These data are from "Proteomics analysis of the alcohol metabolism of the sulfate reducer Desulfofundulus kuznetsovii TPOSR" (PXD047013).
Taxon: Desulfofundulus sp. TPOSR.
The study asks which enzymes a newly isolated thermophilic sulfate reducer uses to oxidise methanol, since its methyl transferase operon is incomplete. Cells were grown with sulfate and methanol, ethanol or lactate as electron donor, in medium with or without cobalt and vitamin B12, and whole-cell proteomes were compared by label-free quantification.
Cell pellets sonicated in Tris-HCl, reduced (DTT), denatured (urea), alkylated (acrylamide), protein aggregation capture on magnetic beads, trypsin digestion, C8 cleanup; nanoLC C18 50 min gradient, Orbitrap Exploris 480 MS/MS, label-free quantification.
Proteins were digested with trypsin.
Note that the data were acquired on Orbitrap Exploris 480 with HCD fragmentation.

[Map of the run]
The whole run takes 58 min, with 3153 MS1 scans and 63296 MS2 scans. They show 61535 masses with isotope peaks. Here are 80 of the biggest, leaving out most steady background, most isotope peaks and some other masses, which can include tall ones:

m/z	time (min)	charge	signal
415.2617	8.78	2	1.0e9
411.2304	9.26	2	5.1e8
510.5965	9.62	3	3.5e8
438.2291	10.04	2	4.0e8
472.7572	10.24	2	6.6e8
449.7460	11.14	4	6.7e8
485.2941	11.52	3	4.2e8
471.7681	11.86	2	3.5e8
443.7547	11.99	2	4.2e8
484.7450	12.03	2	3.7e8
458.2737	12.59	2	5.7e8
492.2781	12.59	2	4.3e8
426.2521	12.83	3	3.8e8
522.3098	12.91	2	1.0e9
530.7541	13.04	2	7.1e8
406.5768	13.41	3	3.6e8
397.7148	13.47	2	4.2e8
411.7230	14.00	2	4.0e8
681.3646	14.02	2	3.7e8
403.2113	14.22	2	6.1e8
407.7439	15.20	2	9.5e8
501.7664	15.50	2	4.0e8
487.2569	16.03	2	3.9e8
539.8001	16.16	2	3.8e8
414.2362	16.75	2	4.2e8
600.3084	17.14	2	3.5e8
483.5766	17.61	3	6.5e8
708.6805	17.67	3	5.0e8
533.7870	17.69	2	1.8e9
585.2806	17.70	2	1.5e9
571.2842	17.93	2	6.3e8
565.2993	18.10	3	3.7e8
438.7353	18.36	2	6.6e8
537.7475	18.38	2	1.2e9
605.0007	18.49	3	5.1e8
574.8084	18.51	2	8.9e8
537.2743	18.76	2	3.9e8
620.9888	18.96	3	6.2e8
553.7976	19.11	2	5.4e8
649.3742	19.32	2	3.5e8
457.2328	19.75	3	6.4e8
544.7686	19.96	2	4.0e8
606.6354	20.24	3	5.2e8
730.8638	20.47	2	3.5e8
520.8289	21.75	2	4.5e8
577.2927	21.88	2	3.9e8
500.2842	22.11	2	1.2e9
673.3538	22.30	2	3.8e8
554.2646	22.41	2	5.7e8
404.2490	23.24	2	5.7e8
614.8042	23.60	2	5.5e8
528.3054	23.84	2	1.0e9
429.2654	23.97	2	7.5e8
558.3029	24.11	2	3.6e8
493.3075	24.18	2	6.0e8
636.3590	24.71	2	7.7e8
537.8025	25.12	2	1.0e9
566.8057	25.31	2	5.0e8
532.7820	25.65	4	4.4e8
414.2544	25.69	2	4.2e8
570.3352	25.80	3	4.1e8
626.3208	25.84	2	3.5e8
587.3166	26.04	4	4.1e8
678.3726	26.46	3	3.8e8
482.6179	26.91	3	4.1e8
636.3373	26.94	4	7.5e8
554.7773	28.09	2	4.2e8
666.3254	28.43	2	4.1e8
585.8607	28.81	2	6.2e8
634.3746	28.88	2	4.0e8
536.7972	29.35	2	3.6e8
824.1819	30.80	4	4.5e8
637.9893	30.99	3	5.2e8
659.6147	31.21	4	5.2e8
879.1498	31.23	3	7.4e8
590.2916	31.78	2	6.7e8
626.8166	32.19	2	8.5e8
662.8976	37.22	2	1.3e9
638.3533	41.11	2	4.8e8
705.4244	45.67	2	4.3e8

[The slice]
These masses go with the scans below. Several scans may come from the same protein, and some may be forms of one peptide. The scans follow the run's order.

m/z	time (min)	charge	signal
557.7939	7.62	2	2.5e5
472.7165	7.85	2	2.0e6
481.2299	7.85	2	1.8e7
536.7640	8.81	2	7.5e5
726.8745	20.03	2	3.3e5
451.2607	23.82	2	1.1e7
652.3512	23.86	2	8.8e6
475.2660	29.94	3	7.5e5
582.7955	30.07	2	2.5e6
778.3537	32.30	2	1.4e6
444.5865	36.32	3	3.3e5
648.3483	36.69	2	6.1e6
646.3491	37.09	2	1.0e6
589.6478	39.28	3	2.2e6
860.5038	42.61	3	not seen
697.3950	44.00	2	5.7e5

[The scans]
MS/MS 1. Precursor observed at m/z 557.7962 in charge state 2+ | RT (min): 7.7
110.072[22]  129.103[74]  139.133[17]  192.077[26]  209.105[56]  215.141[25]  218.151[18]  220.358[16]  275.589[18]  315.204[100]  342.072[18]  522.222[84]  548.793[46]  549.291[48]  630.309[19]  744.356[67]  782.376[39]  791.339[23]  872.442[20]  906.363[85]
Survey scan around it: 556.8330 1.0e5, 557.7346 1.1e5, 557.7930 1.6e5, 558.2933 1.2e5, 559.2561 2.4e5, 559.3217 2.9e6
Putative IDs:
  EIKNAEDPAK (99%)
Protein: Acetyl-CoA carboxylase, carboxyltransferase component (SAMN02745219_00002, A0A1M6A4P3, Desulfofundulus thermosubterraneus)
Peak identities: y1-H2O = 129.103, a2 = 215.141, y2 = 218.151, y3 = 315.204, precursor-H2O²⁺ = 548.793, precursor-H2O²⁺ isotope = 549.291, y6 = 630.309, y7 = 744.356, b7-H2O = 782.376, y8 = 872.442

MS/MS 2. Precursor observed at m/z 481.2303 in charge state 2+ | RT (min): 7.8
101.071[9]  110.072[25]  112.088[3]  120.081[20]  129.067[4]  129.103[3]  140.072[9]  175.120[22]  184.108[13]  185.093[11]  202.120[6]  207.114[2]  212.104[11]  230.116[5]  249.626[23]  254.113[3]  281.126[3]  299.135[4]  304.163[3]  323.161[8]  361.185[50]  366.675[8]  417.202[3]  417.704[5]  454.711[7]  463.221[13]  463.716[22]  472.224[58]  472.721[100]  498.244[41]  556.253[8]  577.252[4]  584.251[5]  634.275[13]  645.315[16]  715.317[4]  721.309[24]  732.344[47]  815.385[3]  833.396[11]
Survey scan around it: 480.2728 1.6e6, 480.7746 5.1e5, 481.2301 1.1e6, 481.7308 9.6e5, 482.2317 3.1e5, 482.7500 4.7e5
Putative IDs:
  QTSFHGER (99%)
Protein: Molybdopterin oxidoreductase Fe4S4 domain-containing protein (SAMN02745219_03253, A0A1M6LVR9, Desulfofundulus thermosubterraneus)
Peak identities: a1 = 101.071, H immonium = 110.072, R-NH3 immonium = 112.088, F immonium = 120.081, y1 = 175.120, a2 = 202.120, b2-H2O = 212.104, b2 = 230.116, y4²⁺ = 249.626, b3-H2O = 299.135, y2 = 304.163, y5²⁺ = 323.161, y3 = 361.185, y6²⁺ = 366.675, y7²⁺ = 417.202, precursor-H2O²⁺ = 472.224, precursor-NH3²⁺ = 472.721, y4 = 498.244, b5-NH3 = 584.251, y5 = 645.315, y6-NH3 = 715.317, y6 = 732.344, y7-H2O = 815.385, y7 = 833.396

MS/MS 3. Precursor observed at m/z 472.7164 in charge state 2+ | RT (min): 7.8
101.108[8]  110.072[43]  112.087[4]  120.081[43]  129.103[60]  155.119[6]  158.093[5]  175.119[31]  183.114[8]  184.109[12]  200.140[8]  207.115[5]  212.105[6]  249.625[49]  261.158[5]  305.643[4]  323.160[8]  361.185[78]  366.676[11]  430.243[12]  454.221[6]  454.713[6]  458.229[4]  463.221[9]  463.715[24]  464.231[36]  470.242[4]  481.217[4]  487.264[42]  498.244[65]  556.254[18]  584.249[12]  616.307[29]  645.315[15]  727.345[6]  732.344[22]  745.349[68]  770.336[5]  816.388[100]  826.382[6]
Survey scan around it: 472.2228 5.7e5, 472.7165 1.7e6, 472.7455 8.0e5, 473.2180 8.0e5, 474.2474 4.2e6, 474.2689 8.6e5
Compared with scan 2, the neutral mass is about 17.03 Da lighter. Recurring here: that scan's y1, y3, y4, y4²⁺, y5, y5²⁺, y6 and y6²⁺.
Putative IDs:
  (-17.03)-QTSFHGER (99%)
Protein: Molybdopterin oxidoreductase Fe4S4 domain-containing protein (SAMN02745219_03253, A0A1M6LVR9, Desulfofundulus thermosubterraneus)
Peak identities: H immonium = 110.072, R-NH3 immonium = 112.087, F immonium = 120.081, y1-NH3 = 158.093, y1 = 175.119, y4²⁺ = 249.625, y5²⁺ = 323.160, y3 = 361.185, y6²⁺ = 366.676, precursor-H2O²⁺ = 463.715, y4-NH3 = 481.217, y4 = 498.244, a5 = 556.254, b5 = 584.249, y5 = 645.315, y6 = 732.344

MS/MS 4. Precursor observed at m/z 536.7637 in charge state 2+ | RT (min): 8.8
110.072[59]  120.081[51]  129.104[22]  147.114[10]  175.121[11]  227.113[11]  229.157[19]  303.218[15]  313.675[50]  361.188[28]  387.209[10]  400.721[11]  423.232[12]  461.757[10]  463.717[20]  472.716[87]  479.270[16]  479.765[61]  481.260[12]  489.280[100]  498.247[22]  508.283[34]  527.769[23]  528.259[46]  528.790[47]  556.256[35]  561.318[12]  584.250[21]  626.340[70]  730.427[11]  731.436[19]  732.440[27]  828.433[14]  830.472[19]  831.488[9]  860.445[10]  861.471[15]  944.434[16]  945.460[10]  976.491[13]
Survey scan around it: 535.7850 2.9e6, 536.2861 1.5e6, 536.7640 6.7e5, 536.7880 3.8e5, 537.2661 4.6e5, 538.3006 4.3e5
Relative to scan 3, the neutral mass is about 128.09 Da heavier. Recurring here: scan 3's b5. Moved by the same mass, divided by the ion's charge: that scan's y1 to 303.218 (y2 here), y3 to 489.280 (y4 here), y4 to 626.340 (y5 here), y4²⁺ to 313.675 (y5²⁺ here), y5²⁺ to 387.209 (y6²⁺ here).
Putative IDs:
  (-17.03)-QTSFHGERK (99%)
Protein: Molybdopterin oxidoreductase Fe4S4 domain-containing protein (SAMN02745219_03253, A0A1M6LVR9, Desulfofundulus thermosubterraneus)
Peak identities: H immonium = 110.072, F immonium = 120.081, y1-H2O = 129.104, y1 = 147.114, y2 = 303.218, y5²⁺ = 313.675, y6²⁺ = 387.209, b8²⁺ = 463.717, y4 = 489.280, precursor-NH3²⁺ = 528.259, a5 = 556.256, b5 = 584.250, y5 = 626.340, y7 = 860.445

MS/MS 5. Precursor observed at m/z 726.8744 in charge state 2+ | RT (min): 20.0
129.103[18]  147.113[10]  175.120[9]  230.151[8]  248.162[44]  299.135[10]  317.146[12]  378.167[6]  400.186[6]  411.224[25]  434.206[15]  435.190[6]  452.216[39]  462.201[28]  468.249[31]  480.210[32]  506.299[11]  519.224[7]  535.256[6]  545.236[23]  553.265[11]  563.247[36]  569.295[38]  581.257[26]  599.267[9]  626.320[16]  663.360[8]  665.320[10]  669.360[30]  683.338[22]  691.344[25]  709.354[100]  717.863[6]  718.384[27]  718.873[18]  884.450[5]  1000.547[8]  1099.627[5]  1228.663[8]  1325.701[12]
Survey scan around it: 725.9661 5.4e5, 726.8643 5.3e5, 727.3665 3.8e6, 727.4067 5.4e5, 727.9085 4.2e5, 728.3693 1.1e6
Putative IDs:
  DRQILEEHWAR (90%)
Protein: Precorrin-2 C20-methyltransferase (SAMN02745219_00953, A0A1M6DKB7, Desulfofundulus thermosubterraneus)
Peak identities: y1 = 175.120, y4 = 569.295, y10²⁺ = 669.360, precursor-H2O²⁺ = 717.863, b7 = 884.450

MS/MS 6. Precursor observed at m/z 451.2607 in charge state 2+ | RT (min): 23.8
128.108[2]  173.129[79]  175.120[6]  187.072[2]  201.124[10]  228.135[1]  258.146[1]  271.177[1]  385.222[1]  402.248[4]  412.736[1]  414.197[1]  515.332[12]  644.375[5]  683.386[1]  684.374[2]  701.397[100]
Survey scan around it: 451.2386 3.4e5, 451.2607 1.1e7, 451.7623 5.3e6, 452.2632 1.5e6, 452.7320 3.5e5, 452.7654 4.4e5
Putative IDs:
  SIGELNLR (99%)
Protein: Potassium/proton antiporter regulatory subunit, CPA2 family (TC 2.A.37.5.2) (SAMN02745219_00399, A0A1M6BIJ7, Desulfofundulus thermosubterraneus)
Peak identities: a2 = 173.129, y1 = 175.120, GE internal = 187.072, b2 = 201.124, LN internal = 228.135, b3 = 258.146, y2-NH3 = 271.177, y3-NH3 = 385.222, y3 = 402.248, GELN internal = 414.197, y4 = 515.332, y5 = 644.375, y6-H2O = 683.386, y6-NH3 = 684.374, y6 = 701.397

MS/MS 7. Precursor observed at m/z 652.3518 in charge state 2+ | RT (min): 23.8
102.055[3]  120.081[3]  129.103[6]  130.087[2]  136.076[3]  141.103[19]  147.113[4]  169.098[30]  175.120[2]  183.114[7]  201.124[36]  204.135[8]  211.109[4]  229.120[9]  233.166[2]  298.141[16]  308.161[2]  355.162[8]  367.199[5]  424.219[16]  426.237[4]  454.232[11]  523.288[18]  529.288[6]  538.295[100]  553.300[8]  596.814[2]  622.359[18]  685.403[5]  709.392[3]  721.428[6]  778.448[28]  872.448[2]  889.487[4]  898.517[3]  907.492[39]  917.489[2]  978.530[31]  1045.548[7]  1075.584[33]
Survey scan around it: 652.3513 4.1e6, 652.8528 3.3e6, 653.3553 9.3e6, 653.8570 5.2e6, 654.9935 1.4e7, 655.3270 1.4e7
Putative IDs:
  EVPAEGVVVGYGK (99%)
Protein: Acetyl-CoA carboxylase, carboxyltransferase component (SAMN02745219_00002, A0A1M6A4P3, Desulfofundulus thermosubterraneus)
Peak identities: a1 = 102.055, y1-H2O = 129.103, y1-NH3 = 130.087, Y immonium = 136.076, PA-CO internal = 141.103, y1 = 147.113, PA internal = 169.098, a2 = 201.124, y2 = 204.135, b2-H2O = 211.109, b2 = 229.120, PAE internal = 298.141, b3-H2O = 308.161, PAEG internal = 355.162, y3 = 367.199, y4 = 424.219, PAEGV internal = 454.232, y5 = 523.288, y11-H2O²⁺ = 529.288, y11²⁺ = 538.295, PAEGVV internal = 553.300, y6 = 622.359, y7 = 721.428, y8 = 778.448, y9-H2O = 889.487, y9 = 907.492, y10 = 978.530, y11 = 1075.584

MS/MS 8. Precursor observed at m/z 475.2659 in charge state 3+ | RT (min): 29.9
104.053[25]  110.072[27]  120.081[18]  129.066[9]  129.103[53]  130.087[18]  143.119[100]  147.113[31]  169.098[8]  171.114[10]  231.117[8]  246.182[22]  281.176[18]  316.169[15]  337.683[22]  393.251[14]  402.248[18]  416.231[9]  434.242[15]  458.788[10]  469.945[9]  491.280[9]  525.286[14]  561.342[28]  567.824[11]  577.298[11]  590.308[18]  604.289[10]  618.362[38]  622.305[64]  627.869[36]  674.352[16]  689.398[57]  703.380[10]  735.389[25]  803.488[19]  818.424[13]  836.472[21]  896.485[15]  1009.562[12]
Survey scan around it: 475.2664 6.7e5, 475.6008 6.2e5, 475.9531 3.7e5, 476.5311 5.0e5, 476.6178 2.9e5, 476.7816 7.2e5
Putative IDs:
  KTGFMGIAGPAFVK (99%)
Protein: Acetyl-CoA carboxylase, carboxyltransferase component (SAMN02745219_00002, A0A1M6A4P3, Desulfofundulus thermosubterraneus)
Peak identities: M immonium = 104.053, F immonium = 120.081, AG internal = 129.066, y1-H2O = 129.103, y1-NH3 = 130.087, GI-CO internal = 143.119, y1 = 147.113, PA internal = 169.098, GI internal = 171.114, y2 = 246.182, y5²⁺ = 281.176, PAF internal = 316.169, y3 = 393.251, b4-H2O = 416.231, b4 = 434.242, y5 = 561.342, b6-H2O = 604.289, y6 = 618.362, b6 = 622.305, y7 = 689.398, b7 = 735.389

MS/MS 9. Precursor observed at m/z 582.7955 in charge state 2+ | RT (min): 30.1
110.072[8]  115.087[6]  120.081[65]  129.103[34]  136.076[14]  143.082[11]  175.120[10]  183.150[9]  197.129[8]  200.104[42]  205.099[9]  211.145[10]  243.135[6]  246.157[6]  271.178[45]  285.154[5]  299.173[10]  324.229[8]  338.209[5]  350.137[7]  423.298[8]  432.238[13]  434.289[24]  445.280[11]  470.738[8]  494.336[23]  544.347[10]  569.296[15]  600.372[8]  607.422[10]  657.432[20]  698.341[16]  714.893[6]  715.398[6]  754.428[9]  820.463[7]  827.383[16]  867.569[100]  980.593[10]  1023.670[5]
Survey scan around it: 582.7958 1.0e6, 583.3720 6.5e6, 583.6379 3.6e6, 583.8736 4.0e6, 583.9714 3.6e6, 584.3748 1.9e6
Putative IDs:
  (-17.03)-QILEEHWAR (99%)
Protein: Precorrin-2 C20-methyltransferase (SAMN02745219_00953, A0A1M6DKB7, Desulfofundulus thermosubterraneus)
Peak identities: H immonium = 110.072, y1 = 175.120, a2 = 197.129, y2 = 246.157, y4²⁺ = 285.154, b3 = 338.209, y3 = 432.238, y7²⁺ = 470.738, y4 = 569.296, y5 = 698.341, y6 = 827.383

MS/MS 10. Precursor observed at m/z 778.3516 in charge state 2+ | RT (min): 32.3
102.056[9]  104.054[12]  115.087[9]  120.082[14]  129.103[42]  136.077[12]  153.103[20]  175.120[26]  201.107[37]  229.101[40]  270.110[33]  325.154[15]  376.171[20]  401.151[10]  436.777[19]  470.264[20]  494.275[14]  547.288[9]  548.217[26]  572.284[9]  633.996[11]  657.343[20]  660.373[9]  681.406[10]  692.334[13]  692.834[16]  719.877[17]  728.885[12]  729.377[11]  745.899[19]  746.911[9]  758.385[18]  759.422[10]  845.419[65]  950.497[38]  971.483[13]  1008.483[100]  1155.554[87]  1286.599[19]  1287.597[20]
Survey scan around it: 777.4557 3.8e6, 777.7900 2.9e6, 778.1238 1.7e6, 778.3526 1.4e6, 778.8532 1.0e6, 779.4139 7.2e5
Putative IDs:
  GDPMFYSTYGYVR (99%)
Protein: Precorrin-2 C20-methyltransferase (SAMN02745219_00953, A0A1M6DKB7, Desulfofundulus thermosubterraneus)
Peak identities: M immonium = 104.054, F immonium = 120.082, Y immonium = 136.077, y1 = 175.120, PM-CO internal = 201.107, PM internal = 229.101, b3 = 270.110, PMF internal = 376.171, b4 = 401.151, y4 = 494.275, b5 = 548.217, y5 = 657.343, y11²⁺ = 692.334, y11²⁺ isotope = 692.834, y6 = 758.385, y7 = 845.419, y8 = 1008.483, y9 = 1155.554, y10 = 1286.599, y10 isotope = 1287.597

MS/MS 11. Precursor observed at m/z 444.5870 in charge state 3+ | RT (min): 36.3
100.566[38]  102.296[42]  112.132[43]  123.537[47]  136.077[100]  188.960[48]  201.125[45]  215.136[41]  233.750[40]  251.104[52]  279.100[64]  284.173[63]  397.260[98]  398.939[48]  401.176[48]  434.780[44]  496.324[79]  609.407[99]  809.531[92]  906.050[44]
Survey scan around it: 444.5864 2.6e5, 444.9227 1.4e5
Putative IDs:
  LDYMSILVIHK (99%)
Protein: Precorrin-2 C20-methyltransferase (SAMN02745219_00953, A0A1M6DKB7, Desulfofundulus thermosubterraneus)
Peak identities: Y immonium = 136.077, a2 = 201.125, DY-CO internal = 251.104, DY internal = 279.100, y2 = 284.173, y3 = 397.260, y4 = 496.324, y5 = 609.407, y7 = 809.531

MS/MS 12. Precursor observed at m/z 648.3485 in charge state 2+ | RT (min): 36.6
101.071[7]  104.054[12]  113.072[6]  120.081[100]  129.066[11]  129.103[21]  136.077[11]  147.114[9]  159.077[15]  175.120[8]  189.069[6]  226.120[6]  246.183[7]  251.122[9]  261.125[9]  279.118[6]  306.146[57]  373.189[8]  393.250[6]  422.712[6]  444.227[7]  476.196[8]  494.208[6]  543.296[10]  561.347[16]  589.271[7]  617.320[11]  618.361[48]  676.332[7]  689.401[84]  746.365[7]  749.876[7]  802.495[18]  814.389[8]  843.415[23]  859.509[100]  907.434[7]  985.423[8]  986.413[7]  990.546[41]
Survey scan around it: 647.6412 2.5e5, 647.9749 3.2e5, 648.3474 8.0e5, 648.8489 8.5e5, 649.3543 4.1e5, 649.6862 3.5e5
Compared with scan 8, this peptide measures about 128.09 Da lighter. Recurring here: scan 8's y1, y2, y3, y5, y6 and y7. Shifted by that mass: that scan's b4 to 306.146 (b3 here), b6 to 494.208 (b5 here).
Putative IDs:
  TGFMGIAGPAFVK (99%)
Protein: Acetyl-CoA carboxylase, carboxyltransferase component (SAMN02745219_00002, A0A1M6A4P3, Desulfofundulus thermosubterraneus)
Peak identities: AG-CO internal = 101.071, M immonium = 104.054, F immonium = 120.081, AG internal = 129.066, y1-H2O = 129.103, y1 = 147.114, b2 = 159.077, MG internal = 189.069, AGP internal = 226.120, y2 = 246.183, FM-CO internal = 251.122, FM internal = 279.118, b3 = 306.146, MGIA internal = 373.189, y3 = 393.250, b5-H2O = 476.196, b5 = 494.208, y5 = 561.347, b6-H2O = 589.271, y6 = 618.361, y7 = 689.401, y8 = 802.495, b9-H2O = 814.389, y9 = 859.509, y10 = 990.546

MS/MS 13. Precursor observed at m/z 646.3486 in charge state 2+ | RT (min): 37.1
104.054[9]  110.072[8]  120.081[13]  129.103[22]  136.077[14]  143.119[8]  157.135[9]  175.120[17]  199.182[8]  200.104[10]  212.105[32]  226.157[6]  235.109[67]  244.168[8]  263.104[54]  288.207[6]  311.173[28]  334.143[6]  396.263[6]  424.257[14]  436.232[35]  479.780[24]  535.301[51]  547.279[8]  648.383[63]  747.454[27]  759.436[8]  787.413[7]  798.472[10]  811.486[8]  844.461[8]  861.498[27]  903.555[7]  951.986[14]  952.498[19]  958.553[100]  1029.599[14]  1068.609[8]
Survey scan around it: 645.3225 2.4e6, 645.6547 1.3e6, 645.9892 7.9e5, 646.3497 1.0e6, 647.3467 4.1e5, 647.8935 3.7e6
Putative IDs:
  DFAPNVIVGFGR (99%)
Protein: Acetyl-CoA carboxylase, carboxyltransferase component (SAMN02745219_00002, A0A1M6A4P3, Desulfofundulus thermosubterraneus)
Peak identities: F immonium = 120.081, y1 = 175.120, PN internal = 212.105, a2 = 235.109, b2 = 263.104, PNV internal = 311.173, b3 = 334.143, PNVI internal = 424.257, y4 = 436.232, y9²⁺ = 479.780, y5 = 535.301, y6 = 648.383, y7 = 747.454, y8 = 861.498, y9 = 958.553, y10 = 1029.599

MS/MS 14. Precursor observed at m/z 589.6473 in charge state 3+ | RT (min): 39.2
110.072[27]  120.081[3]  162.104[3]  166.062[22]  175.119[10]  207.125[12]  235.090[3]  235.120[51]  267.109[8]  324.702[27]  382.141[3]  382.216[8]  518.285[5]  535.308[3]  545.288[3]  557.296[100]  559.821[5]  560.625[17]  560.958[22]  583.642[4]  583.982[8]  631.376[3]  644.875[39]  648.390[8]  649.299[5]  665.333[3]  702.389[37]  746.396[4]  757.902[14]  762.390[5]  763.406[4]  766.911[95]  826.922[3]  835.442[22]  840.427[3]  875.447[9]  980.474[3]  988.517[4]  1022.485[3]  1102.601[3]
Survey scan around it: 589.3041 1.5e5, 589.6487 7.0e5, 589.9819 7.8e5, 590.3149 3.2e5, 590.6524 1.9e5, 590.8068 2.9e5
Putative IDs:
  PHEDGILLEDIFGRR (99%)
Protein: Predicted RNA-binding protein (SAMN02745219_00572, A0A1M6C2Q7, Desulfofundulus thermosubterraneus)
Peak identities: H immonium = 110.072, F immonium = 120.081, y1 = 175.119, a2 = 207.125, b2 = 235.120, HE internal = 267.109, y5²⁺ = 324.702, y6²⁺ = 382.216, y4-NH3 = 518.285, y4 = 535.308, y14³⁺ = 557.296, y9²⁺ = 559.821, precursor-H2O³⁺ = 583.642, precursor-H2O³⁺ isotope = 583.982, y5-NH3 = 631.376, y11²⁺ = 644.875, b6 = 649.299, y12²⁺ = 702.389, y6-NH3 = 746.396, y13-H2O²⁺ = 757.902, y13²⁺ = 766.911, y14-NH3²⁺ = 826.922, y14²⁺ = 835.442, y8-NH3 = 988.517

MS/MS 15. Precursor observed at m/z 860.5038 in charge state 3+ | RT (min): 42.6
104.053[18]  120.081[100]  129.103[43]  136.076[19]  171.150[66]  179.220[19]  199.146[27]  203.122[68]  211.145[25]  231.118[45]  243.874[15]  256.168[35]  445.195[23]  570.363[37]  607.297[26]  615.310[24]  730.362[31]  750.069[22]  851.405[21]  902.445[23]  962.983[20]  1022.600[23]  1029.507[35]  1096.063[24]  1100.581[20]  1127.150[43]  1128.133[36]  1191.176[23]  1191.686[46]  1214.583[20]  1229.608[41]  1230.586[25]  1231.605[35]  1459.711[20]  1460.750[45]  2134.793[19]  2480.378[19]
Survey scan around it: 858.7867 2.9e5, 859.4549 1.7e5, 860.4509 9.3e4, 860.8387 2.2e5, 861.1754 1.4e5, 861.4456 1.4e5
Putative IDs: no peptide assigned

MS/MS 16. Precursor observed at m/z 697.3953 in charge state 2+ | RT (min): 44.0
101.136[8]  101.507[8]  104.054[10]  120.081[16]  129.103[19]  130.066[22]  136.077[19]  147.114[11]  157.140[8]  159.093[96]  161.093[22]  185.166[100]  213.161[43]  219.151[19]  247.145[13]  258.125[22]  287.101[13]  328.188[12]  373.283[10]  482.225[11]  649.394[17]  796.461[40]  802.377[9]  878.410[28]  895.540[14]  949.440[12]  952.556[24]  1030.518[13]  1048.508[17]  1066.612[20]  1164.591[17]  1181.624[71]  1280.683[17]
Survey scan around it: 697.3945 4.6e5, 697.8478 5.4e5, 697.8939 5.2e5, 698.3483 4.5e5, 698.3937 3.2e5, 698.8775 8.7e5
Putative IDs:
  IVDNGVFFEILK (99%)
Protein: Acetyl-CoA carboxylase, carboxyltransferase component (SAMN02745219_00002, A0A1M6A4P3, Desulfofundulus thermosubterraneus)
Peak identities: F immonium = 120.081, y1-H2O = 129.103, y1 = 147.114, a2 = 185.166, b2 = 213.161, VF-CO internal = 219.151, VF internal = 247.145, DNG internal = 287.101, b3 = 328.188, y3 = 373.283, b5-NH3 = 482.225, y5 = 649.394, y6 = 796.461, y7 = 895.540, y8 = 952.556, y10-NH3 = 1164.591, y10 = 1181.624, y11 = 1280.683

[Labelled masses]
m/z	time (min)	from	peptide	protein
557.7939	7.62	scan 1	EIKNAEDPAK	Acetyl-CoA carboxylase, carboxyltransferase component (A0A1M6A4P3)
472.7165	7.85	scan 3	(-17.03)-QTSFHGER	Molybdopterin oxidoreductase Fe4S4 domain-containing protein (A0A1M6LVR9)
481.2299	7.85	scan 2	QTSFHGER	Molybdopterin oxidoreductase Fe4S4 domain-containing protein (A0A1M6LVR9)
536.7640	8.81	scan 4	(-17.03)-QTSFHGERK	Molybdopterin oxidoreductase Fe4S4 domain-containing protein (A0A1M6LVR9)
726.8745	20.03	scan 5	DRQILEEHWAR	Precorrin-2 C20-methyltransferase (A0A1M6DKB7)
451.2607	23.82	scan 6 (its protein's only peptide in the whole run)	SIGELNLR	Potassium/proton antiporter regulatory subunit, CPA2 family (TC 2.A.37.5.2) (A0A1M6BIJ7) (rests on one peptide)
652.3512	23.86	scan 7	EVPAEGVVVGYGK	Acetyl-CoA carboxylase, carboxyltransferase component (A0A1M6A4P3)
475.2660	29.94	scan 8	KTGFMGIAGPAFVK	Acetyl-CoA carboxylase, carboxyltransferase component (A0A1M6A4P3)
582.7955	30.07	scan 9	(-17.03)-QILEEHWAR	Precorrin-2 C20-methyltransferase (A0A1M6DKB7)
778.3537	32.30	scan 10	GDPMFYSTYGYVR	Precorrin-2 C20-methyltransferase (A0A1M6DKB7)
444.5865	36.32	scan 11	LDYMSILVIHK	Precorrin-2 C20-methyltransferase (A0A1M6DKB7)
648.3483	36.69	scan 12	TGFMGIAGPAFVK	Acetyl-CoA carboxylase, carboxyltransferase component (A0A1M6A4P3)
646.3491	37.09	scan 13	DFAPNVIVGFGR	Acetyl-CoA carboxylase, carboxyltransferase component (A0A1M6A4P3)
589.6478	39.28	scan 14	PHEDGILLEDIFGRR	Predicted RNA-binding protein (A0A1M6C2Q7)
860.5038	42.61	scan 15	not assigned	-
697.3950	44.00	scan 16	IVDNGVFFEILK	Acetyl-CoA carboxylase, carboxyltransferase component (A0A1M6A4P3)

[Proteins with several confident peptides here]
- Scans 1, 7, 8, 12, 13 and 16: 6 peptides of Acetyl-CoA carboxylase, carboxyltransferase component (SAMN02745219_00002, A0A1M6A4P3, Desulfofundulus thermosubterraneus). These scans cover residues 67-79, 185-198, 289-312 and 442-451 of its 513 residues.
- Scans 2, 3 and 4: 2 peptides of Molybdopterin oxidoreductase Fe4S4 domain-containing protein (SAMN02745219_03253, A0A1M6LVR9, Desulfofundulus thermosubterraneus). These scans cover residues 122-130 of its 311 residues.
- Scans 5, 9, 10 and 11: 4 peptides of Precorrin-2 C20-methyltransferase (SAMN02745219_00953, A0A1M6DKB7, Desulfofundulus thermosubterraneus). These scans cover residues 69-79, 100-112 and 223-233 of its 236 residues.